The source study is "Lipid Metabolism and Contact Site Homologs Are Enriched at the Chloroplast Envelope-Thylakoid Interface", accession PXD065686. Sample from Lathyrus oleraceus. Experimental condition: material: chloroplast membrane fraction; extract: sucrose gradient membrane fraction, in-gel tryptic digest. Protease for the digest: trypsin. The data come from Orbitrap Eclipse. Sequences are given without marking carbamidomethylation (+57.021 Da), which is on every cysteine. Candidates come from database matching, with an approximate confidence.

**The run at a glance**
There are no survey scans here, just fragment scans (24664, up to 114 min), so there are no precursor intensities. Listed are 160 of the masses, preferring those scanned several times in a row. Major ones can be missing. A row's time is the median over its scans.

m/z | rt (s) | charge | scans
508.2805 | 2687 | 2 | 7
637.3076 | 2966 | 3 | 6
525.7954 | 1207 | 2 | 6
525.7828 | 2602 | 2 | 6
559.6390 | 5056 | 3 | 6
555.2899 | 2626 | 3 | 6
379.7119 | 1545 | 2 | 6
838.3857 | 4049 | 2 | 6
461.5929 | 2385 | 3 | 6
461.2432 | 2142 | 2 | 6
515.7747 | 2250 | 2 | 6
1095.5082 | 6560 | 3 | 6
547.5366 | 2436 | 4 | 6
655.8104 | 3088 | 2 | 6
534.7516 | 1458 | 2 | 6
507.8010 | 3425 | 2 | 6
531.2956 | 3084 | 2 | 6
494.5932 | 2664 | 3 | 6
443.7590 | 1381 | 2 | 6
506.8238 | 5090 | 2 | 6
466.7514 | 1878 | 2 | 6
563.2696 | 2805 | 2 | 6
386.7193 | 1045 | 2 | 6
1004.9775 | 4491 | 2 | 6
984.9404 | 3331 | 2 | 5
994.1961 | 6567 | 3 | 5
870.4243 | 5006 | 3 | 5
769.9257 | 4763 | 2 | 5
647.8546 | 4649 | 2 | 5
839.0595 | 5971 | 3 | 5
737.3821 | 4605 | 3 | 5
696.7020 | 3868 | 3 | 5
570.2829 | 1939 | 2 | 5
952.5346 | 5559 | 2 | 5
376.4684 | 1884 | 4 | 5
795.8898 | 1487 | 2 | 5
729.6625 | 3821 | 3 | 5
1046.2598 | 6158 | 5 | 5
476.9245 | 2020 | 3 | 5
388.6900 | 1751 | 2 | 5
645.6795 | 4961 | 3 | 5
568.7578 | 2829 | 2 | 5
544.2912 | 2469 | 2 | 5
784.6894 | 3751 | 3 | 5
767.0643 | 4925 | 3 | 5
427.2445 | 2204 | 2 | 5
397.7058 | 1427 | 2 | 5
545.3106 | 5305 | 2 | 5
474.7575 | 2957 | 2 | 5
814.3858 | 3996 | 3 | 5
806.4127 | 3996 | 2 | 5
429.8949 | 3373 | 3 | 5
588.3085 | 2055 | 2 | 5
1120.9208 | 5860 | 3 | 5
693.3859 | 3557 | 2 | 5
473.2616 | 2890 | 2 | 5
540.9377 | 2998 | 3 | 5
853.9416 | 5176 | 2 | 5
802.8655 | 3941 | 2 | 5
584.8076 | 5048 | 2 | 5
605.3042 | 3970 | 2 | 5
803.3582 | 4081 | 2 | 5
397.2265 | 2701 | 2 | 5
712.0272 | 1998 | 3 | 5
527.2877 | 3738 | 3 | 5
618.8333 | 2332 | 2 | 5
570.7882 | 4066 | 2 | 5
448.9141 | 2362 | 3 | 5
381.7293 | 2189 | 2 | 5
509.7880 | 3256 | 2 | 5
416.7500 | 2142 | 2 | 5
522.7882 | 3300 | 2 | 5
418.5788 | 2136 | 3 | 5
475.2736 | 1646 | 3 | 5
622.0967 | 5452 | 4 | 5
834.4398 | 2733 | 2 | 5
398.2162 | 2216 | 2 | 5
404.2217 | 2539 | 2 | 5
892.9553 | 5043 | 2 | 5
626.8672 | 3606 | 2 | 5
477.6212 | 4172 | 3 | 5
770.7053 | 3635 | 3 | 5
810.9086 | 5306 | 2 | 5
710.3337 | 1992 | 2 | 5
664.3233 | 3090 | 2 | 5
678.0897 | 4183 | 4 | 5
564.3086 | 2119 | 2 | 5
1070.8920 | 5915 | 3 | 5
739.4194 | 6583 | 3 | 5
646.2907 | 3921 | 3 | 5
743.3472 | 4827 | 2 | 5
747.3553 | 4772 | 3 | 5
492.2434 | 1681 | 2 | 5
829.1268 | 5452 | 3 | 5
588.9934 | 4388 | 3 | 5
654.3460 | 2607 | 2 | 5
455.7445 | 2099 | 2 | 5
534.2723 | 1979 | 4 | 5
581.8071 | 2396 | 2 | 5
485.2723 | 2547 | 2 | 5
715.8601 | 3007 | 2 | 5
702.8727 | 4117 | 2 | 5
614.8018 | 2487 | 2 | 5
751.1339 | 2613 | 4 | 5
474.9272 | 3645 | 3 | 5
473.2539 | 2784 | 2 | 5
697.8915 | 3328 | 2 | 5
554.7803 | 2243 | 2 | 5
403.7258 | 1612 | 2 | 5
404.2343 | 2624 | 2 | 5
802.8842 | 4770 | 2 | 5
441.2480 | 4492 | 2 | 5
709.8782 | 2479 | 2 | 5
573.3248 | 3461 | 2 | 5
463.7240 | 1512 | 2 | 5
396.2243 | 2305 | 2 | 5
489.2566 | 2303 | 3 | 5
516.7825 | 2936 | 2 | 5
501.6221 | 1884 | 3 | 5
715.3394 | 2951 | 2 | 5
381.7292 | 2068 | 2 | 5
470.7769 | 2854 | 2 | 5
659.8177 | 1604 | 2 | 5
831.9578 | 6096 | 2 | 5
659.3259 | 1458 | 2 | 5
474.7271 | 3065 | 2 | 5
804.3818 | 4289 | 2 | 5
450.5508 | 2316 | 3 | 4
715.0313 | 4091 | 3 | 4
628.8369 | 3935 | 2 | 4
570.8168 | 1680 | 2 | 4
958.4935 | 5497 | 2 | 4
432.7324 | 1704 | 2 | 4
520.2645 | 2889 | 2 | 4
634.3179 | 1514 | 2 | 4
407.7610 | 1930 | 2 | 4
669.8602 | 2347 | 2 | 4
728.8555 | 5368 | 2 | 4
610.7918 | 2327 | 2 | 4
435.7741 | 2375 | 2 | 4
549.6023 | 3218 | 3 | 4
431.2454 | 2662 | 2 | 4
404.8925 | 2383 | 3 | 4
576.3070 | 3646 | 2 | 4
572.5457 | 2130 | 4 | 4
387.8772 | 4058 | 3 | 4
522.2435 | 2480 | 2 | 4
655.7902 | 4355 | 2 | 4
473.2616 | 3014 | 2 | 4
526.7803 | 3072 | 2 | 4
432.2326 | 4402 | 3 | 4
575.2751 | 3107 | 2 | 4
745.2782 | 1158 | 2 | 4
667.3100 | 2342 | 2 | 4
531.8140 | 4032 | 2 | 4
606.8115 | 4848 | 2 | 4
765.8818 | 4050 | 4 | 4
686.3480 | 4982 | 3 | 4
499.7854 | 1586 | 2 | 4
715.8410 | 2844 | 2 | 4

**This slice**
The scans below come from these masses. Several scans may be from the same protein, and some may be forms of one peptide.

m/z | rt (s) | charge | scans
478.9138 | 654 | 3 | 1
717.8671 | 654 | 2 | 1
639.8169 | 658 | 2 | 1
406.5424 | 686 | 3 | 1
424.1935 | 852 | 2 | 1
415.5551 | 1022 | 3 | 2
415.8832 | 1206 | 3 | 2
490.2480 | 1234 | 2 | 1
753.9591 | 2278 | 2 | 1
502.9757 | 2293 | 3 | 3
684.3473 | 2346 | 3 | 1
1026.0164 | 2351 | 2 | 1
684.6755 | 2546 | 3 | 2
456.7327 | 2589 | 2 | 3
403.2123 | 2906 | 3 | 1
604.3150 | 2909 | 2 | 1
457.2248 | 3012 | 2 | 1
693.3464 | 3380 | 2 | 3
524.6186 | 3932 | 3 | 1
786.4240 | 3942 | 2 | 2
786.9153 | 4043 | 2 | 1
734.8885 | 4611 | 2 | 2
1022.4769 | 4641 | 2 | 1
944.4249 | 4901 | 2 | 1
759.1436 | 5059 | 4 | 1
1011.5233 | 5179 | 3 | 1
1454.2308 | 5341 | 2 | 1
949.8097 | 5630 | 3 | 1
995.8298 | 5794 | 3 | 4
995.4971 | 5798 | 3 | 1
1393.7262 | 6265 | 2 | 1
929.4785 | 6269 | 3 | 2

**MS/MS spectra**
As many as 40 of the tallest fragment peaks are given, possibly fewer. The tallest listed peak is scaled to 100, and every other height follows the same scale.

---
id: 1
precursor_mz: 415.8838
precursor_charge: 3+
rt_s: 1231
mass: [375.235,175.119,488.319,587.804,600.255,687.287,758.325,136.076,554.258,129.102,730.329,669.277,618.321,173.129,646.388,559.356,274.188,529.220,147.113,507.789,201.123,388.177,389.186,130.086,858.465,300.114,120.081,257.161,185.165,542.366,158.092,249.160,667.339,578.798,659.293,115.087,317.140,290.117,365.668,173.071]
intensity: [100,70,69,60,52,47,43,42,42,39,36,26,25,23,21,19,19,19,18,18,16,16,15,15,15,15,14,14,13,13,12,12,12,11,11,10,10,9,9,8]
Best match: ACRPN[Deamidated]SALTVR (98%)
Source protein: Outer envelope protein 80 (KIW84_057916, A0A9D4X4X6)
Annotation: y3 at 375.24; y1 at 175.12; y4 at 488.32; y10^2 at 587.80; b5 at 600.26; b6 at 687.29; b7 at 758.33; a7 at 730.33; b6-18 at 669.28; TV-28 internal at 173.13; y6 at 646.39; y5 at 559.36; y2 at 274.19; CRPN[Deamidated] internal at 529.22; y9^2 at 507.79; TV internal at 201.12; b3 at 388.18; y8 at 858.47; y2-17 at 257.16; y1-17 at 158.09; y10-18^2 at 578.80; a6 at 659.29; CR internal at 317.14

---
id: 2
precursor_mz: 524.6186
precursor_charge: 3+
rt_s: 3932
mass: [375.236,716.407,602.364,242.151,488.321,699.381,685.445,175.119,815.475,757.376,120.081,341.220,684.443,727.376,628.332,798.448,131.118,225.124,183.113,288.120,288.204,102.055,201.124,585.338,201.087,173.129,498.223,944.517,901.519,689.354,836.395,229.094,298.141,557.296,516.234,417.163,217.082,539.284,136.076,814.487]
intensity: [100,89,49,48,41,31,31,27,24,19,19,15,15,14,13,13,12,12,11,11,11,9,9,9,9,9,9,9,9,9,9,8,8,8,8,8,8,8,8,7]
Best match: LQVSEAEVNNISIR (99%)
Source protein: Outer envelope protein 80 (KIW84_057916, A0A9D4X4X6)
Annotation: y3 at 375.24; y6 at 716.41; y5 at 602.36; b2 at 242.15; y4 at 488.32; y6-17 at 699.38; y1 at 175.12; y7 at 815.48; b7 at 757.38; b3 at 341.22; b6 at 628.33; y7-17 at 798.45; b2-17 at 225.12; IS-18 internal at 183.11; SEA internal at 288.12; y2 at 288.20; imm(E) at 102.06; IS internal at 201.12; y5-17 at 585.34; EA internal at 201.09; IS-28 internal at 173.13; y8 at 944.52; NN internal at 229.09; b5 at 557.30; SEAE internal at 417.16; SE internal at 217.08; b5-18 at 539.28

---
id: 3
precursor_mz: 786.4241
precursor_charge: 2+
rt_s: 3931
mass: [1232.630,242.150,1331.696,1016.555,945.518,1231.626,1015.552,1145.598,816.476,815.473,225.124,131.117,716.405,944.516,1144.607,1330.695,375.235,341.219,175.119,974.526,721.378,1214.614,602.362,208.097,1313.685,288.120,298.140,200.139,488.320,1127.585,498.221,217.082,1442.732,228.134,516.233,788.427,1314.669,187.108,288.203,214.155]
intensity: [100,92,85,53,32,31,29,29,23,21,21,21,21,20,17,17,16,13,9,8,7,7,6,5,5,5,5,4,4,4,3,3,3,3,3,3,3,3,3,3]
Same neutral mass as scan 2, in a different charge state and at about the same time. Shared peaks include scan 2's y1, y2, y3, y4, y5, y6, y7 and y8.
Best match: LQVSEAEVNNISIR (99%)
Source protein: Outer envelope protein 80 (KIW84_057916, A0A9D4X4X6)
Annotation: b2 at 242.15; y11 at 1231.63; y9 at 1015.55; y7 at 815.47; b2-17 at 225.12; y6 at 716.41; y8 at 944.52; y10 at 1144.61; y12 at 1330.70; y3 at 375.24; b3 at 341.22; y1 at 175.12; y5 at 602.36; SEA internal at 288.12; QV-28 internal at 200.14; y4 at 488.32; SE internal at 217.08; QV internal at 228.13; VS internal at 187.11; y2 at 288.20; a2 at 214.16

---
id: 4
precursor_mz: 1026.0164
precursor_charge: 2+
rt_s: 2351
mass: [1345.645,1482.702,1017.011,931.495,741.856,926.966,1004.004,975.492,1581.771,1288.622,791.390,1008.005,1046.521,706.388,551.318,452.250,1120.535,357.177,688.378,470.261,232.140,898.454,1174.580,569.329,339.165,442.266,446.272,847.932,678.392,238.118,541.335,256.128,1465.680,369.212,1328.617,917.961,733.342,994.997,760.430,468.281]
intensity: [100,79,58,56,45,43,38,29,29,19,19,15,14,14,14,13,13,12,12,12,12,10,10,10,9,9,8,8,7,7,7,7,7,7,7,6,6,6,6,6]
Best match: TPGTIVHGNQDGNSNLTIGR (70%) or TPGTLVHGNQDGNSNLTIGR (30%)
Leucine and isoleucine cannot be told apart here.
Source protein: Outer envelope protein 80 (KIW84_057916, A0A9D4X4X6)
Annotation (first sequence): y13 at 1345.65; y14 at 1482.70; prec-18^2 at 1017.01; y9 at 931.50; y14^2 at 741.86; y18^2 at 926.97; y19^2 at 975.49; y15 at 1581.77; y12 at 1288.62; y15^2 at 791.39; y10 at 1046.52; b7 at 706.39; b6-18 at 551.32; b5-18 at 452.25; b11 at 1120.54; b4 at 357.18; b7-18 at 688.38; b5 at 470.26; y2 at 232.14; y17^2 at 898.45; y11 at 1174.58; b6 at 569.33; b4-18 at 339.17; a5 at 442.27; y4 at 446.27; y16^2 at 847.93; a7 at 678.39; b3-18 at 238.12; a6 at 541.34; b3 at 256.13; y14-17 at 1465.68; PGTI internal at 369.21; y13-17 at 1328.62; y18-18^2 at 917.96; y14-17^2 at 733.34; y7 at 760.43; PGTIV internal at 468.28

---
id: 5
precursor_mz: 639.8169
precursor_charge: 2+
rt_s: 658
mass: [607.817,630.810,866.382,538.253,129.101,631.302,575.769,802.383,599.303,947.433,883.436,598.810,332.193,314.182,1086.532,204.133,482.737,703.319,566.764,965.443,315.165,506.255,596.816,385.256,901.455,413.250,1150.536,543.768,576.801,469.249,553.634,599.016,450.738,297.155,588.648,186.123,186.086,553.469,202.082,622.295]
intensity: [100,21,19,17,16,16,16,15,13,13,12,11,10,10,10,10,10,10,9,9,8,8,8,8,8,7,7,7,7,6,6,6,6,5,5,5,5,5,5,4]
Best match: KGQVYSM[Oxidation]HQGK (99%)
Source protein: Outer envelope protein 80 (KIW84_057916, A0A9D4X4X6)
Annotation: prec-64^2 at 607.82; prec-18^2 at 630.81; y7 at 866.38; b9^2 at 538.25; y1-18 at 129.10; prec-17^2 at 631.30; y10^2 at 575.77; y7-64 at 802.38; b8 at 947.43; b8-64 at 883.44; y3 at 332.19; b3 at 314.18; y10-64 at 1086.53; y2 at 204.13; y6 at 703.32; b10^2 at 566.76; y8 at 965.44; y3-17 at 315.17; a4 at 385.26; y8-64 at 901.46; b4 at 413.25; y10 at 1150.54; y10-64^2 at 543.77; y4 at 469.25; b3-17 at 297.16; b2 at 186.12; GQ internal at 186.09

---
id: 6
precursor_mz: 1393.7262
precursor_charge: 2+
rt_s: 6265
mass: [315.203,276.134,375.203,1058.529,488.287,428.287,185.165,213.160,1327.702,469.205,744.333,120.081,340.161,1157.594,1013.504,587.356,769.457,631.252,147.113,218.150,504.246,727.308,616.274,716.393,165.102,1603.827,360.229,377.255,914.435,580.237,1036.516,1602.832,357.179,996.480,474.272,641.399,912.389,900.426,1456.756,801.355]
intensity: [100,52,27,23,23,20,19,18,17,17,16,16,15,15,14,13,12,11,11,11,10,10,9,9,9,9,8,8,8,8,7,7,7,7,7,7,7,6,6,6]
Best match: LVFQVEPNQEFQGLVCEGANVIPAK (90%)
Source protein: Outer envelope protein 80 (KIW84_057916, A0A9D4X4X6)
Annotation: y3 at 315.20; FQ internal at 276.13; VFQ internal at 375.20; y10 at 1058.53; b4 at 488.29; y4 at 428.29; a2 at 185.17; b2 at 213.16; y13 at 1327.70; EPNQ internal at 469.21; PNQEFQ internal at 744.33; imm(F) at 120.08; PNQ internal at 340.16; y11 at 1157.59; b5 at 587.36; y8 at 769.46; y1 at 147.11; y2 at 218.15; FQVE internal at 504.25; PNQEF internal at 616.27; b6 at 716.39; y15 iso1 at 1603.83; b3 at 360.23; y15 at 1602.83; QVE internal at 357.18; VFQV internal at 474.27; y6 at 641.40

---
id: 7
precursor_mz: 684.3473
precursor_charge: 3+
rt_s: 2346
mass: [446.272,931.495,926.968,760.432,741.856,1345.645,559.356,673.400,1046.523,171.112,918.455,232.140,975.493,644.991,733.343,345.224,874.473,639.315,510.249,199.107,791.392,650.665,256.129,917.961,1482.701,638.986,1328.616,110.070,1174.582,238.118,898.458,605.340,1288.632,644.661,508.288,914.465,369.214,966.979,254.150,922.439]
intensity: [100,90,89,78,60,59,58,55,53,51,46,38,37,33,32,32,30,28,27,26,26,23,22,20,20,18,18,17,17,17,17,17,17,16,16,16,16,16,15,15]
Best match: TPGTIVHGNQDGNSNLTIGR (70%) or TPGTLVHGNQDGNSNLTIGR (30%)
Leucine and isoleucine cannot be told apart here.
Source protein: Outer envelope protein 80 (KIW84_057916, A0A9D4X4X6)
Annotation (first sequence): y4 at 446.27; y9 at 931.50; y18^2 at 926.97; y7 at 760.43; y14^2 at 741.86; y13 at 1345.65; y5 at 559.36; y6 at 673.40; y10 at 1046.52; a2 at 171.11; y18-17^2 at 918.46; y2 at 232.14; y19^2 at 975.49; y14-17^2 at 733.34; y3 at 345.22; y8 at 874.47; b2 at 199.11; y15^2 at 791.39; y19^3 at 650.67; b3 at 256.13; y18-18^2 at 917.96; y14 at 1482.70; y13-17 at 1328.62; imm(H) at 110.07; y11 at 1174.58; b3-18 at 238.12; y17^2 at 898.46; PGTIVH internal at 605.34; y12 at 1288.63; y9-17 at 914.47; PGTI internal at 369.21; y19-17^2 at 966.98

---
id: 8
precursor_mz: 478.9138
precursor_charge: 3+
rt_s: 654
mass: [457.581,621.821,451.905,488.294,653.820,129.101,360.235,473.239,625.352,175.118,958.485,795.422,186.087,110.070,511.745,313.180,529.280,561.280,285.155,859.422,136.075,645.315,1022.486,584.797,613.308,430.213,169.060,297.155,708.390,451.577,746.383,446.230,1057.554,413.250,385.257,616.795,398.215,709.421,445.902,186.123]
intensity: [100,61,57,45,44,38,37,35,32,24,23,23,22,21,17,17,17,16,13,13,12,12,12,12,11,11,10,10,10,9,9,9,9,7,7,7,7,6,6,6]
Against scan 5, the neutral mass is about 156.10 Da heavier. The peaks in common include that scan's b2 and b4. Shifted by that mass: that scan's y2 to 360.24 (y3 here), y3 to 488.29 (y4 here), y4 to 625.35 (y5 here), y6 to 859.42 (y7 here), y7 to 1022.49 (y8 here).
Best match: KGQVYSM[Oxidation]HQGKR (99%)
Source protein: Outer envelope protein 80 (KIW84_057916, A0A9D4X4X6)
Annotation: prec-64^3 at 457.58; y11-64^2 at 621.82; y4 at 488.29; y11^2 at 653.82; y3 at 360.24; prec-17^3 at 473.24; y5 at 625.35; y1 at 175.12; y8-64 at 958.49; y7-64 at 795.42; GQ internal at 186.09; imm(H) at 110.07; y8^2 at 511.75; y5^2 at 313.18; y9-64^2 at 529.28; y9^2 at 561.28; GQV internal at 285.16; y7 at 859.42; imm(Y) at 136.08; y8 at 1022.49; y7^2 at 430.21; b3-17 at 297.16; y6-64 at 708.39; b7-64 at 746.38; y9-64 at 1057.55; b4 at 413.25; a4 at 385.26; y10-17^2 at 616.80; y7-64^2 at 398.22; b2 at 186.12

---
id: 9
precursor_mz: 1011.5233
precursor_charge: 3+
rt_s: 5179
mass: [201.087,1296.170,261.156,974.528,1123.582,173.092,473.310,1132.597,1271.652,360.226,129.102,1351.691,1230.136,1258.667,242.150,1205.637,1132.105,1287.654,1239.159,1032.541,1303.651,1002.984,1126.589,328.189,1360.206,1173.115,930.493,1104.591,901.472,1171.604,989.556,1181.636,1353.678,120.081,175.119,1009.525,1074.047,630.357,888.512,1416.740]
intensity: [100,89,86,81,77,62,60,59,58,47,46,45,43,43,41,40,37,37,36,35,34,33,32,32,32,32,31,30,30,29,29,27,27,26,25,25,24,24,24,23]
Best match: VDLVM[Oxidation]NVVERPSGGFSAGGGISSGITSGPLR (90%)
Source protein: Outer envelope protein 80 (KIW84_057916, A0A9D4X4X6)
Annotation: y10 at 974.53; y24^2 at 1123.58; y27-64^2 at 1271.65; y26^2 at 1230.14; y14 at 1258.67; y27^2 at 1303.65; b3 at 328.19; y25^2 at 1173.12; b10 at 1171.60; imm(F) at 120.08; y1 at 175.12; y22^2 at 1009.53; y23^2 at 1074.05; y6 at 630.36; y16 at 1416.74

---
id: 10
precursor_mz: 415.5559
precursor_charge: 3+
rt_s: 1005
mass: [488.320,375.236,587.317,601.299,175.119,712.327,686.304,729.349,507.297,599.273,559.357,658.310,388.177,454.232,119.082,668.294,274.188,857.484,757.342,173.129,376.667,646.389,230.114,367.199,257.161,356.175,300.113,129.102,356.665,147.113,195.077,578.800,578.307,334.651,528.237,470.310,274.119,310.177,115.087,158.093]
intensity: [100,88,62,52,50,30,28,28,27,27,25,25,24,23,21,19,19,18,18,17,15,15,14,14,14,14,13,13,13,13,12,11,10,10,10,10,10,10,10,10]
Relative to scan 1, the neutral mass is about 0.98 Da lighter. The peaks in common include that scan's b3, y1, y2, y3, y4, y5 and y6. Shifted by that mass, divided by the ion's charge: that scan's b5 to 599.27, b6 to 686.30, b7 to 757.34, y8 to 857.48, y9^2 to 507.30.
Best match: ACRPNSALTVR (99%)
Source protein: Outer envelope protein 80 (KIW84_057916, A0A9D4X4X6)
Annotation: y4 at 488.32; y3 at 375.24; y10^2 at 587.32; y1 at 175.12; b6 at 686.30; a7 at 729.35; y9^2 at 507.30; b5 at 599.27; y5 at 559.36; a6 at 658.31; b3 at 388.18; b6-18 at 668.29; y2 at 274.19; y8 at 857.48; b7 at 757.34; y6 at 646.39; y2-17 at 257.16; y10-17^2 at 578.80; y10-18^2 at 578.31; b6-18^2 at 334.65; CRPN internal at 528.24; y4-18 at 470.31; y1-17 at 158.09

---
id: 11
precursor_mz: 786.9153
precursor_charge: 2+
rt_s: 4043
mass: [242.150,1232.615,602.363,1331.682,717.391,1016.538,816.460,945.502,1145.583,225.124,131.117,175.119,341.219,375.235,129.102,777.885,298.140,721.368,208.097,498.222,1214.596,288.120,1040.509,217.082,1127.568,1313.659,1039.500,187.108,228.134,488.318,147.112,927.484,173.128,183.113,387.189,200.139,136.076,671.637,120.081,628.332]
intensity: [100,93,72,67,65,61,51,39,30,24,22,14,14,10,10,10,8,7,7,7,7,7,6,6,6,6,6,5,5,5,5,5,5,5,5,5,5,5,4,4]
Compared with scan 2, the neutral mass is about 0.98 Da heavier. Shared peaks include scan 2's b2, b3, b6, y1, y3, y4 and y5. Shifted by that mass: scan 2's y6 to 717.39, y7 to 816.46, y8 to 945.50.
Best match: LQVSEAEVN[Deamidated]NISIR (95%)
Source protein: Outer envelope protein 80 (KIW84_057916, A0A9D4X4X6)
Annotation: b2 at 242.15; y11 at 1232.62; y5 at 602.36; y12 at 1331.68; y6 at 717.39; y9 at 1016.54; y7 at 816.46; y8 at 945.50; y10 at 1145.58; b2-17 at 225.12; y1 at 175.12; b3 at 341.22; y3 at 375.24; y13-18^2 at 721.37; y11-18 at 1214.60; SEA internal at 288.12; SE internal at 217.08; y10-18 at 1127.57; VS internal at 187.11; QV internal at 228.13; y4 at 488.32; y8-18 at 927.48; VSEA internal at 387.19; QV-28 internal at 200.14; b6 at 628.33

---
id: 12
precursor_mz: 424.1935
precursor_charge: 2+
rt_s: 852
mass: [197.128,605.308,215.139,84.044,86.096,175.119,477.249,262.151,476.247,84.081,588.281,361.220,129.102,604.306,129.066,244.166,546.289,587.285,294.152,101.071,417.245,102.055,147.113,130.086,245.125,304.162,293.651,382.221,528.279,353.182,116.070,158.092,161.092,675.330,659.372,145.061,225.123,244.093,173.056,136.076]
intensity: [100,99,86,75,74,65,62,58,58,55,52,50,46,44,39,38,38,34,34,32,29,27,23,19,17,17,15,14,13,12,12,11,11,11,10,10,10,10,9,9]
Best match: DGEELER (99%)
Source protein: Outer envelope protein 80 (KIW84_057916, A0A9D4X4X6)
Annotation: imm(E-18) at 84.04; imm(L/I) at 86.10; y1 at 175.12; y4 at 546.29; y3 at 417.25; imm(E) at 102.06; y2 at 304.16; y4-18 at 528.28; y1-17 at 158.09; y5 at 675.33; a2 at 145.06; b2 at 173.06

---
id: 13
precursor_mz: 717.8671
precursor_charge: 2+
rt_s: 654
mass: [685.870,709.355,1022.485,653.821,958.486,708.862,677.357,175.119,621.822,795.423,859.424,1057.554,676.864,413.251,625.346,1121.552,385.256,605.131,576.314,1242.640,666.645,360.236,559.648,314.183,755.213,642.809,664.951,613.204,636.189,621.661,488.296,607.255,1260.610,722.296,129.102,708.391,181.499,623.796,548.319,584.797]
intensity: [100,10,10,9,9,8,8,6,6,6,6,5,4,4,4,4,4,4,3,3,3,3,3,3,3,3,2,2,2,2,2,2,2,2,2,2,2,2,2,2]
The same neutral mass as scan 8, in a different charge state and at about the same time. Shared peaks include that scan's b4, y1, y3, y4, y7, y8 and y11^2.
Best match: KGQVYSM[Oxidation]HQGKR (99%)
Source protein: Outer envelope protein 80 (KIW84_057916, A0A9D4X4X6)
Annotation: prec-64^2 at 685.87; prec-17^2 at 709.36; y8 at 1022.49; y11^2 at 653.82; y8-64 at 958.49; prec-18^2 at 708.86; y1 at 175.12; y11-64^2 at 621.82; y7-64 at 795.42; y7 at 859.42; y9-64 at 1057.55; b4 at 413.25; y9 at 1121.55; a4 at 385.26; b5 at 576.31; y11-64 at 1242.64; y3 at 360.24; b3 at 314.18; y4 at 488.30; b11 at 1260.61; y6-64 at 708.39; a5 at 548.32

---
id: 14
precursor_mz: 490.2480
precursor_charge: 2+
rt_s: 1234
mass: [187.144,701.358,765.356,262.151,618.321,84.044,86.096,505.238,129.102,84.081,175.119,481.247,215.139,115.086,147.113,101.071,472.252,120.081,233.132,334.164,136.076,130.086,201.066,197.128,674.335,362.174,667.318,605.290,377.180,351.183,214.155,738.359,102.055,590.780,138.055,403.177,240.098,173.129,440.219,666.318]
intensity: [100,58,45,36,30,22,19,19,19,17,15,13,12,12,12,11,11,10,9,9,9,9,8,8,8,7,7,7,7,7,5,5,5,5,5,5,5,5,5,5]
Best match: TIM[Oxidation]IQN[Deamidated]SR (99%)
Source protein: Outer envelope protein 80 (KIW84_057916, A0A9D4X4X6)
Annotation: a2 at 187.14; y6-64 at 701.36; y6 at 765.36; y2 at 262.15; y5 at 618.32; imm(Q-17) at 84.04; imm(L/I) at 86.10; y4 at 505.24; y1 at 175.12; prec-18^2 at 481.25; b2 at 215.14; imm(Q) at 101.07; b2-18 at 197.13; b3 at 362.17; y3 at 377.18

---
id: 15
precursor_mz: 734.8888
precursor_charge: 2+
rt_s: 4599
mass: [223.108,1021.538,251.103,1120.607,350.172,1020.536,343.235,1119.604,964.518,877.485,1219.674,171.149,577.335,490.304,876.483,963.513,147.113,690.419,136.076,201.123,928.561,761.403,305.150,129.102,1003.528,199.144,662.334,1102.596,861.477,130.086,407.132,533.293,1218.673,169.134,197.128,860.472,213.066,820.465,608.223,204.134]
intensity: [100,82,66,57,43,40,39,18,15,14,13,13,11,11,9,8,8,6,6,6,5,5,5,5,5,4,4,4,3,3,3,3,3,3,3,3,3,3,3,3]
Best match: SYVVGSGEISFPVK (99%)
Source protein: Outer envelope protein 80 (KIW84_057916, A0A9D4X4X6)
Annotation: a2 at 223.11; b2 at 251.10; b3 at 350.17; y10 at 1020.54; y3 at 343.24; y11 at 1119.60; VV-28 internal at 171.15; y5 at 577.34; y4 at 490.30; y8 at 876.48; y9 at 963.51; y1 at 147.11; y6 at 690.42; imm(Y) at 136.08; IS internal at 201.12; y1-18 at 129.10; VV internal at 199.14; y1-17 at 130.09; y12 at 1218.67; PV-28 internal at 169.13; PV internal at 197.13

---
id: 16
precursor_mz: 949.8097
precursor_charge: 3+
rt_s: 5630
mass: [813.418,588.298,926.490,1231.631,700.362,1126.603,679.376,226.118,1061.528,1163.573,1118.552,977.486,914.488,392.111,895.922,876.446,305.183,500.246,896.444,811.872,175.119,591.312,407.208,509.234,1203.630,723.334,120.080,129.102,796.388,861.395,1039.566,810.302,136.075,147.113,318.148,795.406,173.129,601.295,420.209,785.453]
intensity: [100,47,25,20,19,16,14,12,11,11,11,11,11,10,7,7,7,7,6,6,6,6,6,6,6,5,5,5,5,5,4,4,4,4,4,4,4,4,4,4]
Best match: RDVETVLTM[Oxidation]GIM[Oxidation]EDVSIIPQPADTGK (99%)
Source protein: Outer envelope protein 80 (KIW84_057916, A0A9D4X4X6)
Annotation: y8 at 813.42; y6 at 588.30; y9 at 926.49; b11 at 1231.63; b6 at 700.36; y11 at 1126.60; PQ internal at 226.12; b9 at 1061.53; b10 at 1118.55; b8 at 914.49; M[Oxidation]ED internal at 392.11; b16-18^2 at 895.92; y3 at 305.18; b4 at 500.25; b14^2 at 811.87; y8^2 at 407.21; PQPAD internal at 509.23; y1-18 at 129.10; y8-17 at 796.39; b15^2 at 861.40; y10 at 1039.57; y1 at 147.11; M[Oxidation]GI internal at 318.15; y8-18 at 795.41; b5 at 601.30; y4 at 420.21

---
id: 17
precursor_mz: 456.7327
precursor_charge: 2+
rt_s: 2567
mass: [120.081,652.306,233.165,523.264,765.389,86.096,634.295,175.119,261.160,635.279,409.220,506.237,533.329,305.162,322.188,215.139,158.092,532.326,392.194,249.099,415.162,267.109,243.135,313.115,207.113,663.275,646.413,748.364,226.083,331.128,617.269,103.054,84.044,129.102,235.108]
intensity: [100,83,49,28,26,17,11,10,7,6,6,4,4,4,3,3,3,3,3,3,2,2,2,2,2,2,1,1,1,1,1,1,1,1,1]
Best match: FLENSFR (99%)
Source protein: Outer envelope protein 80 (KIW84_057916, A0A9D4X4X6)
Annotation: imm(F) at 120.08; y5 at 652.31; a2 at 233.17; y4 at 523.26; y6 at 765.39; imm(L/I) at 86.10; y5-18 at 634.30; y1 at 175.12; b2 at 261.16; y5-17 at 635.28; y3 at 409.22; y4-17 at 506.24; y2-17 at 305.16; y2 at 322.19; LE-28 internal at 215.14; y1-17 at 158.09; y3-17 at 392.19; LE internal at 243.14; ENS-18 internal at 313.12; SF-28 internal at 207.11; y6-17 at 748.36; ENS internal at 331.13; imm(E-18) at 84.04; SF internal at 235.11

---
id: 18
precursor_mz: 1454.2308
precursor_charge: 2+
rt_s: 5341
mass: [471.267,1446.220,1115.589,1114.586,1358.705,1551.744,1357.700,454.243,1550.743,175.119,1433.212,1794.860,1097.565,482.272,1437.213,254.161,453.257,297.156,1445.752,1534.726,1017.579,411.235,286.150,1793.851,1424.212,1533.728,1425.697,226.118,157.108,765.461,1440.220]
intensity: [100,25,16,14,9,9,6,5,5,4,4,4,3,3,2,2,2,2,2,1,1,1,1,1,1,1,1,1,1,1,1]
Best match: RPVEAVIFSDYGTDLGSGSTVLGDPAGAR (90%)
Source protein: Outer envelope protein 80 (KIW84_057916, A0A9D4X4X6)
Annotation: y5 at 471.27; b10 iso1 at 1115.59; b10 at 1114.59; y15 iso1 at 1358.71; y15 at 1357.70; y5-17 at 454.24; b14 at 1550.74; y1 at 175.12; b10-17 at 1097.57; b4 at 482.27; b2 at 254.16; PAGA internal at 297.16; b14-17 iso1 at 1534.73; y3-17 at 286.15; y19 at 1793.85; b14-17 at 1533.73; PAG internal at 226.12; y1-18 at 157.11; b7 at 765.46

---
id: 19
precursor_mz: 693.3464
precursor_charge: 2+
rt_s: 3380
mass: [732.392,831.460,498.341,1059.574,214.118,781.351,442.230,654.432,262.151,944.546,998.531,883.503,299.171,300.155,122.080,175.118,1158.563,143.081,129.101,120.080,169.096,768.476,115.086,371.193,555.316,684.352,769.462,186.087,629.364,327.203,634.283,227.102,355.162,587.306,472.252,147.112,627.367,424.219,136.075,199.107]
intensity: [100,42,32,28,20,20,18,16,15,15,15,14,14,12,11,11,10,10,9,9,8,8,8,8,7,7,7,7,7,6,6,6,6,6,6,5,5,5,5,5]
Best match: AGVCDNN[Deamidated]GVPIIR (85%) or AGVCDN[Deamidated]NGVPIIR (15%)
Too few site-determining ions to place the modification firmly.
Source protein: Outer envelope protein 80 (KIW84_057916, A0A9D4X4X6)
Annotation (first sequence): y4 at 498.34; y6 at 654.43; y9 at 998.53; y8 at 883.50; y1 at 175.12; y10 at 1158.56; y7 at 769.46

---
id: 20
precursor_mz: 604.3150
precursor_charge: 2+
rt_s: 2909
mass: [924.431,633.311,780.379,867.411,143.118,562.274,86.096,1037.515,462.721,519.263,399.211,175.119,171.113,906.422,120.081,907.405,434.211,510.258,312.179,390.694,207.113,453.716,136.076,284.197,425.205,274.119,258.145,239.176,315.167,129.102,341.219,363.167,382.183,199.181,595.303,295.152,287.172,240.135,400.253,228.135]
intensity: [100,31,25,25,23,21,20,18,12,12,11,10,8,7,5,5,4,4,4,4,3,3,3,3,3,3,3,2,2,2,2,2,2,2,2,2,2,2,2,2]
Best match: GLIGSFAYSHR (99%)
Source protein: Outer envelope protein 80 (KIW84_057916, A0A9D4X4X6)
Annotation: y8 at 924.43; y5 at 633.31; y6 at 780.38; y7 at 867.41; a2 at 143.12; y4 at 562.27; imm(L/I) at 86.10; y9 at 1037.52; y8^2 at 462.72; y9^2 at 519.26; y3 at 399.21; y1 at 175.12; b2 at 171.11; y8-18 at 906.42; imm(F) at 120.08; y8-17 at 907.41; y7^2 at 434.21; y9-18^2 at 510.26; y2 at 312.18; y6^2 at 390.69; y8-18^2 at 453.72; imm(Y) at 136.08; b3 at 284.20; y7-18^2 at 425.21; IGS internal at 258.15; b4 at 341.22; GSFA internal at 363.17; y3-17 at 382.18; y2-17 at 295.15; IGS-18 internal at 240.14

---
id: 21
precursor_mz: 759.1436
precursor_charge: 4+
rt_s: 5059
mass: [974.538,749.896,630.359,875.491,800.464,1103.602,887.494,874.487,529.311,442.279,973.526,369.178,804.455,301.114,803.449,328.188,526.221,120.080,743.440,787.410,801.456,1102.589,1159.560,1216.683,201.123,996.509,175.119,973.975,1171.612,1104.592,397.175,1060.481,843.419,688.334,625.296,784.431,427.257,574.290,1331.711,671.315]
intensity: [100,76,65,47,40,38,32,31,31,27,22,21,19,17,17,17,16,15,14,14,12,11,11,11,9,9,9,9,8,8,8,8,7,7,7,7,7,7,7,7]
Best match: VDLVM[Oxidation]NVVERPSGGFSAGGGISSGITSGPLR selected as M+1 (90%)
Source protein: Outer envelope protein 80 (KIW84_057916, A0A9D4X4X6)
Annotation: y10 at 974.54; y6 at 630.36; y8 at 800.46; y9 at 887.49; y5 at 529.31; y4 at 442.28; b3 at 328.19; imm(F) at 120.08; y7 at 743.44; b7 at 787.41; IS internal at 201.12; y1 at 175.12; b10 at 1171.61; b16-18^2 at 843.42; b6 at 688.33; b4 at 427.26; b5 at 574.29; b6-17 at 671.32

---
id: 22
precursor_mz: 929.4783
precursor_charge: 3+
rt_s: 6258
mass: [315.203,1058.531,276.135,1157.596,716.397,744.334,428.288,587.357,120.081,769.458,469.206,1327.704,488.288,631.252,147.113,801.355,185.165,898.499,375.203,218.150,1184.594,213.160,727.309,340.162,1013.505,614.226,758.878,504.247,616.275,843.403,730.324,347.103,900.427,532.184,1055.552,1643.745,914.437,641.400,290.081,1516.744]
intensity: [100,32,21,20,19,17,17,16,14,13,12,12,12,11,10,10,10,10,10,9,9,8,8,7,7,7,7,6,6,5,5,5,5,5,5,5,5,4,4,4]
The same neutral mass as scan 6, in a different charge state and at about the same time. The peaks in common include that scan's y2, y3, y4, y6, y8, y10, y11 and y13.
Best match: LVFQVEPNQEFQGLVCEGANVIPAK (99%)
Source protein: Outer envelope protein 80 (KIW84_057916, A0A9D4X4X6)
Annotation: y3 at 315.20; y10 at 1058.53; FQ internal at 276.14; y11 at 1157.60; b6 at 716.40; PNQEFQ internal at 744.33; y4 at 428.29; b5 at 587.36; imm(F) at 120.08; y8 at 769.46; EPNQ internal at 469.21; y13 at 1327.70; b4 at 488.29; y1 at 147.11; a2 at 185.17; y9 at 898.50; VFQ internal at 375.20; y2 at 218.15; b10 at 1184.59; b2 at 213.16; PNQ internal at 340.16; FQVE internal at 504.25; PNQEF internal at 616.28; CEG internal at 347.10; b9 at 1055.55; y6 at 641.40; CE internal at 290.08; b13 at 1516.74

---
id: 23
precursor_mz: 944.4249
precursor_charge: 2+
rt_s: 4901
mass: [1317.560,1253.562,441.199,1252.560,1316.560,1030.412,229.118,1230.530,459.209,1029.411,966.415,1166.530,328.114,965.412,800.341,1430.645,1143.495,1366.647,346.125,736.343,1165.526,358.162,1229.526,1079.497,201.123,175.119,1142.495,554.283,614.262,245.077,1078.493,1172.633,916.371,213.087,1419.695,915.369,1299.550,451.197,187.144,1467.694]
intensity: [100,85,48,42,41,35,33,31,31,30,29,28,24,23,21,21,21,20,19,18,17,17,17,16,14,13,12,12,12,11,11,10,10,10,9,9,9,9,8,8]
Best match: LDETISSINDWYM[Oxidation]ER (99%)
Source protein: Outer envelope protein 80 (KIW84_057916, A0A9D4X4X6)
Annotation: b4-18 at 441.20; y10-64 at 1252.56; y10 at 1316.56; y7 iso1 at 1030.41; b2 at 229.12; b4 at 459.21; y7 at 1029.41; DET-18 internal at 328.11; y7-64 at 965.41; y5 at 800.34; DET internal at 346.13; y5-64 at 736.34; y9-64 at 1165.53; b3 at 358.16; y9 at 1229.53; a2 at 201.12; y1 at 175.12; y8 at 1142.50; b5-18 at 554.28; y4 at 614.26; y8-64 at 1078.49; y6 iso1 at 916.37; y6 at 915.37; y3 at 451.20

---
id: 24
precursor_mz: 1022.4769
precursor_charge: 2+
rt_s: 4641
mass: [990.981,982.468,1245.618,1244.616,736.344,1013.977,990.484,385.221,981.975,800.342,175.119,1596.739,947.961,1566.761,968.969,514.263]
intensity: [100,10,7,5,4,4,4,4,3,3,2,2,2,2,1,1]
Compared with scan 23, this peptide measures about 156.10 Da heavier. The peaks in common include scan 23's y1 and y5. Shifted by that mass: that scan's b2 to 385.22 (b3 here), b3 to 514.26 (b4 here).
Best match: RLDETISSINDWYM[Oxidation]ER (90%)
Source protein: Outer envelope protein 80 (KIW84_057916, A0A9D4X4X6)
Annotation: b11 iso1 at 1245.62; b11 at 1244.62; y5-64 at 736.34; prec-64^2 at 990.48; b3 at 385.22; y5 at 800.34; y1 at 175.12; b4 at 514.26

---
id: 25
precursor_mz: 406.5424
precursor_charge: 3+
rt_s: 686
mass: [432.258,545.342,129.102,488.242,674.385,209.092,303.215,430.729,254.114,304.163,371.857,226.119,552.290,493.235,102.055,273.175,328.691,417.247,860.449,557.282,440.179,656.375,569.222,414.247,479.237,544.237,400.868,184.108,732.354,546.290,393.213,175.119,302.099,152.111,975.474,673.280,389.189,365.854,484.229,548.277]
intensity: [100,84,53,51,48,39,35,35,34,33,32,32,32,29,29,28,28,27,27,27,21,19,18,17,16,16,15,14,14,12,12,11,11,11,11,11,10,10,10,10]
Best match: NKDGEELERK (99%)
Source protein: Outer envelope protein 80 (KIW84_057916, A0A9D4X4X6)
Annotation: y3 at 432.26; y4 at 545.34; y1-18 at 129.10; y8^2 at 488.24; y5 at 674.39; y2 at 303.22; y7^2 at 430.73; b2-17 at 226.12; y9^2 at 552.29; imm(E) at 102.06; y4^2 at 273.18; y5-18^2 at 328.69; y7 at 860.45; y5-18 at 656.38; y3-18 at 414.25; y8-18^2 at 479.24; b5 at 544.24; prec-17^3 at 400.87; y6-18^2 at 393.21; DGE internal at 302.10; y2^2 at 152.11; y8 at 975.47; b6 at 673.28

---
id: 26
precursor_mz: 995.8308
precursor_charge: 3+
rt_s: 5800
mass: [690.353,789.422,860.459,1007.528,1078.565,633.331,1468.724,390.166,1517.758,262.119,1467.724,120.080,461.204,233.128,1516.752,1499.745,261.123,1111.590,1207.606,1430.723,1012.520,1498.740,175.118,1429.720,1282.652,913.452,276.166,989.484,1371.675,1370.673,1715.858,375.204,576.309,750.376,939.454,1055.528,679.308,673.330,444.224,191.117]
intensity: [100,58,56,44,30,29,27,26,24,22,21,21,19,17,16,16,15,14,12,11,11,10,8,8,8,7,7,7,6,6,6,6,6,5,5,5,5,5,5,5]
Best match: FNLSLSGGHVVGNFSPYEAFAVGGTNSVR selected as M+2 (99%)
Source protein: Outer envelope protein 80 (KIW84_057916, A0A9D4X4X6)
Annotation: y7 at 690.35; y8 at 789.42; y9 at 860.46; y10 at 1007.53; y11 at 1078.57; y6 at 633.33; y14 iso1 at 1468.72; PYE internal at 390.17; b15 iso1 at 1517.76; b2 at 262.12; y14 at 1467.72; imm(F) at 120.08; PYEA internal at 461.20; PY-28 internal at 233.13; b15 at 1516.75; b15-18 iso1 at 1499.75; PY internal at 261.12; b11 at 1111.59; y12 at 1207.61; b14 iso1 at 1430.72; b10 at 1012.52; b15-18 at 1498.74; y1 at 175.12; b14 at 1429.72; b13 at 1282.65; b9 at 913.45; prec-17^3 at 989.48; y13 iso1 at 1371.68; y13 at 1370.67; b3 at 375.20; y5 at 576.31; PYEAFA internal at 679.31; y7-17 at 673.33; b4-18 at 444.22

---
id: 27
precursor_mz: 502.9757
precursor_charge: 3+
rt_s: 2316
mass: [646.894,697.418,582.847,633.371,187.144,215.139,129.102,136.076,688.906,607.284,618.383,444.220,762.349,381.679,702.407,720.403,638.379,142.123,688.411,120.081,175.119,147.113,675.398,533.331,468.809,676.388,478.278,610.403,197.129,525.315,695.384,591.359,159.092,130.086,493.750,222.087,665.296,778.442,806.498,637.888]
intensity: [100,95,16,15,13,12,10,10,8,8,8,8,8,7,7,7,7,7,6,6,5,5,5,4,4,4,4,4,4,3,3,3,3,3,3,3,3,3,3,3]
Best match: ITGGIELGRPIRPK (99%)
Source protein: Outer envelope protein 80 (KIW84_057916, A0A9D4X4X6)
Annotation: y12^2 at 646.89; y13^2 at 697.42; a2 at 187.14; b2 at 215.14; y1-18 at 129.10; y13-17^2 at 688.91; y11^2 at 618.38; y12-17^2 at 638.38; y13-18^2 at 688.41; y1 at 147.11; y9^2 at 533.33; y8^2 at 468.81; y5 at 610.40; b2-18 at 197.13; y1-17 at 130.09; y7-17 at 806.50; y12-18^2 at 637.89

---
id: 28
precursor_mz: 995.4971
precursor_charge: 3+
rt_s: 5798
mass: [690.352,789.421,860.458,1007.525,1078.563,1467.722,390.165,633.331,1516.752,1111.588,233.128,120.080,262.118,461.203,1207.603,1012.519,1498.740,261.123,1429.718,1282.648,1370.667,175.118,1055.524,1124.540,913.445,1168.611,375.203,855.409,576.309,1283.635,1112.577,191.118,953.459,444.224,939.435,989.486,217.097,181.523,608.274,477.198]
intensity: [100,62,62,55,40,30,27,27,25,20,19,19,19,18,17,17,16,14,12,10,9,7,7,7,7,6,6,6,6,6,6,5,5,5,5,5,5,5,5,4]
Best match: FNLSLSGGHVVGNFSPYEAFAVGGTNSVR selected as M+1 (99%)
Source protein: Outer envelope protein 80 (KIW84_057916, A0A9D4X4X6)
Annotation: y7 at 690.35; y8 at 789.42; y9 at 860.46; y10 at 1007.53; y11 at 1078.56; y14 at 1467.72; PYE internal at 390.17; y6 at 633.33; b15 at 1516.75; b11 at 1111.59; PY-28 internal at 233.13; imm(F) at 120.08; b2 at 262.12; PYEA internal at 461.20; y12 at 1207.60; b10 at 1012.52; b15-18 at 1498.74; PY internal at 261.12; b14 at 1429.72; b13 at 1282.65; y13 at 1370.67; y1 at 175.12; y22-17^2 at 1124.54; b9 at 913.45; b12 at 1168.61; b3 at 375.20; y5 at 576.31; b18^2 at 953.46; b4-18 at 444.22; prec-17^3 at 989.49; PYEAF internal at 608.27; SPYE internal at 477.20

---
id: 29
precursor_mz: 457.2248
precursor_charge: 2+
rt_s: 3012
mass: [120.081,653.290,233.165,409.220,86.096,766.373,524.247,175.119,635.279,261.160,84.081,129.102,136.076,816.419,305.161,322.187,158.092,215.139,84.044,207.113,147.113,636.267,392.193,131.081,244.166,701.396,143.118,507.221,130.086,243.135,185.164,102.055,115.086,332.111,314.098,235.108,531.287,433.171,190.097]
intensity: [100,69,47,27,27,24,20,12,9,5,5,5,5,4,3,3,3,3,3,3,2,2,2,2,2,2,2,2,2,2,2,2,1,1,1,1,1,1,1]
Compared with scan 17, this peptide measures about 0.98 Da heavier. The peaks in common include scan 17's b2, y1, y2 and y3. Shifted by that mass: scan 17's y4 to 524.25, y5 to 653.29, y6 to 766.37.
Best match: FLEN[Deamidated]SFR (99%)
Source protein: Outer envelope protein 80 (KIW84_057916, A0A9D4X4X6)
Annotation: imm(F) at 120.08; y5 at 653.29; a2 at 233.17; y3 at 409.22; imm(L/I) at 86.10; y6 at 766.37; y4 at 524.25; y1 at 175.12; y5-18 at 635.28; b2 at 261.16; y2-17 at 305.16; y2 at 322.19; y1-17 at 158.09; LE-28 internal at 215.14; imm(E-18) at 84.04; SF-28 internal at 207.11; y5-17 at 636.27; y3-17 at 392.19; y4-17 at 507.22; LE internal at 243.14; imm(E) at 102.06; EN[Deamidated]S internal at 332.11; EN[Deamidated]S-18 internal at 314.10; SF internal at 235.11

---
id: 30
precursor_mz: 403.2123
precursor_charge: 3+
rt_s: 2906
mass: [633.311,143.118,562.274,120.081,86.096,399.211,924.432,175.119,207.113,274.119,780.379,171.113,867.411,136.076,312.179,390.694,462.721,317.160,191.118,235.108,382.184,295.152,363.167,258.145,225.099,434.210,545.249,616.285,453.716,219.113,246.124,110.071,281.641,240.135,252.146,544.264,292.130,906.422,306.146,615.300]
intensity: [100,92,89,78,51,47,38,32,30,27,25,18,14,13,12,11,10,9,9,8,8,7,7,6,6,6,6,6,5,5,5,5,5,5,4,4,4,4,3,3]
The same neutral mass as scan 20, at another charge and at about the same time. Shared peaks include that scan's y4, y5, y6, y6^2, y7, y7^2, y8 and y8^2.
Best match: GLIGSFAYSHR (99%)
Source protein: Outer envelope protein 80 (KIW84_057916, A0A9D4X4X6)
Annotation: y5 at 633.31; a2 at 143.12; y4 at 562.27; imm(F) at 120.08; imm(L/I) at 86.10; y3 at 399.21; y8 at 924.43; y1 at 175.12; SF-28 internal at 207.11; GSF-18 internal at 274.12; y6 at 780.38; b2 at 171.11; y7 at 867.41; imm(Y) at 136.08; y2 at 312.18; y6^2 at 390.69; y8^2 at 462.72; y5^2 at 317.16; FA-28 internal at 191.12; SF internal at 235.11; y3-17 at 382.18; y2-17 at 295.15; GSFA internal at 363.17; IGS internal at 258.15; SH internal at 225.10; y7^2 at 434.21; y4-17 at 545.25; y5-17 at 616.29; y8-18^2 at 453.72; FA internal at 219.11; imm(H) at 110.07; y4^2 at 281.64; IGS-18 internal at 240.14; y4-18 at 544.26; GSF internal at 292.13; y8-18 at 906.42; SFA internal at 306.15; y5-18 at 615.30

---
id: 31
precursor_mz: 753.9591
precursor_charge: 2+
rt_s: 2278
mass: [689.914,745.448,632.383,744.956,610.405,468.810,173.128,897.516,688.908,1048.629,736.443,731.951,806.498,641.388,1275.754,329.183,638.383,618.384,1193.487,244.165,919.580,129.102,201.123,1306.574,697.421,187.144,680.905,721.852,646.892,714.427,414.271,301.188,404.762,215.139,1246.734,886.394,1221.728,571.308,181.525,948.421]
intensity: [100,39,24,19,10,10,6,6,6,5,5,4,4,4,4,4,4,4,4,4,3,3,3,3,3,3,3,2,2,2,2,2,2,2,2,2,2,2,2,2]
The same neutral mass as scan 27, at another charge. Shared peaks include scan 27's b2, y5, y8^2, y11^2, y12^2 and y13^2.
Best match: ITGGIELGRPIRPK (99%)
Source protein: Outer envelope protein 80 (KIW84_057916, A0A9D4X4X6)
Annotation: prec-17^2 at 745.45; b12^2 at 632.38; prec-18^2 at 744.96; y5 at 610.41; y8^2 at 468.81; b9 at 897.52; y13-17^2 at 688.91; y9-17 at 1048.63; y7-17 at 806.50; y12-17 at 1275.75; b4 at 329.18; y12-17^2 at 638.38; y11^2 at 618.38; y2 at 244.17; y8-17 at 919.58; y1-18 at 129.10; y13^2 at 697.42; a2 at 187.14; b13^2 at 680.91; y12^2 at 646.89; a4 at 301.19; b2 at 215.14; b12-17 at 1246.73; b6 at 571.31

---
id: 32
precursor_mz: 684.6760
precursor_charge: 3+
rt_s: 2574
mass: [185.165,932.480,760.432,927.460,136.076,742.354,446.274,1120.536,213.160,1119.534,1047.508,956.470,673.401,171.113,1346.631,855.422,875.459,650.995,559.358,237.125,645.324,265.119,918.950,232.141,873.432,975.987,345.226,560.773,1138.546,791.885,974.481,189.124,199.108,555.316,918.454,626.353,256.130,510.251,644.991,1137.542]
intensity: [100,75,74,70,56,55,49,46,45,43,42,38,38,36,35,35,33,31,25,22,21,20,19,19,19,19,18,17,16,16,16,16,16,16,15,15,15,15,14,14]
Best match: TPGTIVHGNQDGN[Deamidated]SNLTIGR (90%) or TPGTLVHGNQDGN[Deamidated]SNLTIGR (10%)
Leucine and isoleucine cannot be told apart here.
Source protein: Outer envelope protein 80 (KIW84_057916, A0A9D4X4X6)
Annotation (first sequence): IV-28 internal at 185.17; y9 at 932.48; y7 at 760.43; y18^2 at 927.46; y14^2 at 742.35; y4 at 446.27; b11 at 1120.54; IV internal at 213.16; y10 at 1047.51; y6 at 673.40; a2 at 171.11; y13 at 1346.63; y8 at 875.46; y19^3 at 651.00; y5 at 559.36; y18-17^2 at 918.95; y2 at 232.14; y19^2 at 975.99; y3 at 345.23; b11^2 at 560.77; y15^2 at 791.89; b2 at 199.11; y18-18^2 at 918.45; b3 at 256.13

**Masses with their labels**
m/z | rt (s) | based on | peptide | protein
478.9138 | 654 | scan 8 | KGQVYSM[Oxidation]HQGKR | Outer envelope protein 80 (A0A9D4X4X6)
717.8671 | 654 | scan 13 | KGQVYSM[Oxidation]HQGKR | Outer envelope protein 80 (A0A9D4X4X6)
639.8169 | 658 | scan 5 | KGQVYSM[Oxidation]HQGK | Outer envelope protein 80 (A0A9D4X4X6)
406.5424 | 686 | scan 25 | NKDGEELERK | Outer envelope protein 80 (A0A9D4X4X6)
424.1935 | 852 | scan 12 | DGEELER | Outer envelope protein 80 (A0A9D4X4X6)
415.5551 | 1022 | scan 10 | ACRPNSALTVR | Outer envelope protein 80 (A0A9D4X4X6)
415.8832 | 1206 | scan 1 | ACRPN[Deamidated]SALTVR | Outer envelope protein 80 (A0A9D4X4X6)
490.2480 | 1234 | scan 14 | TIM[Oxidation]IQN[Deamidated]SR | Outer envelope protein 80 (A0A9D4X4X6)
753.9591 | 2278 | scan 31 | ITGGIELGRPIRPK | Outer envelope protein 80 (A0A9D4X4X6)
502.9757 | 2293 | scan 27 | ITGGIELGRPIRPK | Outer envelope protein 80 (A0A9D4X4X6)
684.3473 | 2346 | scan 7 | TPGTIVHGNQDGNSNLTIGR (I or L uncertain) | Outer envelope protein 80 (A0A9D4X4X6)
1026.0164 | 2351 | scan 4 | TPGTIVHGNQDGNSNLTIGR (I or L uncertain) | Outer envelope protein 80 (A0A9D4X4X6)
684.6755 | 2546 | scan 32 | TPGTIVHGNQDGN[Deamidated]SNLTIGR | Outer envelope protein 80 (A0A9D4X4X6)
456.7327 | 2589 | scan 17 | FLENSFR | Outer envelope protein 80 (A0A9D4X4X6)
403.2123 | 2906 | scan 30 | GLIGSFAYSHR | Outer envelope protein 80 (A0A9D4X4X6)
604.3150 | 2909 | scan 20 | GLIGSFAYSHR | Outer envelope protein 80 (A0A9D4X4X6)
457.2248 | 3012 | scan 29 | FLEN[Deamidated]SFR | Outer envelope protein 80 (A0A9D4X4X6)
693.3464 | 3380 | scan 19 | AGVCDNN[Deamidated]GVPIIR (site uncertain) | Outer envelope protein 80 (A0A9D4X4X6)
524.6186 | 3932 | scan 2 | LQVSEAEVNNISIR | Outer envelope protein 80 (A0A9D4X4X6)
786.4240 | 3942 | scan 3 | LQVSEAEVNNISIR | Outer envelope protein 80 (A0A9D4X4X6)
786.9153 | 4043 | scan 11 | LQVSEAEVN[Deamidated]NISIR | Outer envelope protein 80 (A0A9D4X4X6)
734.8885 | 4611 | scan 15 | SYVVGSGEISFPVK | Outer envelope protein 80 (A0A9D4X4X6)
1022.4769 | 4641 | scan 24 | RLDETISSINDWYM[Oxidation]ER | Outer envelope protein 80 (A0A9D4X4X6)
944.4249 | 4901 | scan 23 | LDETISSINDWYM[Oxidation]ER | Outer envelope protein 80 (A0A9D4X4X6)
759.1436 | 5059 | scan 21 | VDLVM[Oxidation]NVVERPSGGFSAGGGISSGITSGPLR selected as M+1 | Outer envelope protein 80 (A0A9D4X4X6)
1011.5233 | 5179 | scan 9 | VDLVM[Oxidation]NVVERPSGGFSAGGGISSGITSGPLR | Outer envelope protein 80 (A0A9D4X4X6)
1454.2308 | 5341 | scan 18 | RPVEAVIFSDYGTDLGSGSTVLGDPAGAR | Outer envelope protein 80 (A0A9D4X4X6)
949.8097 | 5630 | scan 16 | RDVETVLTM[Oxidation]GIM[Oxidation]EDVSIIPQPADTGK | Outer envelope protein 80 (A0A9D4X4X6)
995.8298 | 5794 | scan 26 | FNLSLSGGHVVGNFSPYEAFAVGGTNSVR selected as M+2 | Outer envelope protein 80 (A0A9D4X4X6)
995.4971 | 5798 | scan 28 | FNLSLSGGHVVGNFSPYEAFAVGGTNSVR selected as M+1 | Outer envelope protein 80 (A0A9D4X4X6)
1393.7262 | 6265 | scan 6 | LVFQVEPNQEFQGLVCEGANVIPAK | Outer envelope protein 80 (A0A9D4X4X6)
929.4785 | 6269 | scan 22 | LVFQVEPNQEFQGLVCEGANVIPAK | Outer envelope protein 80 (A0A9D4X4X6)

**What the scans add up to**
- Scans 1, 2, 3, 4, 5, 6, 7, 8, 9, 10, 11, 12, 13, 14, 15, 16, 17, 18, 19, 20, 21, 22, 23, 24, 25, 26, 27, 28, 29, 30, 31 and 32: 20 peptides of Outer envelope protein 80 (KIW84_057916, A0A9D4X4X6). These scans cover residues 140-149, 161-171, 202-233, 244-259, 278-291, 318-396, 437-478, 490-502, 574-602 and 614-656 of its 700 residues.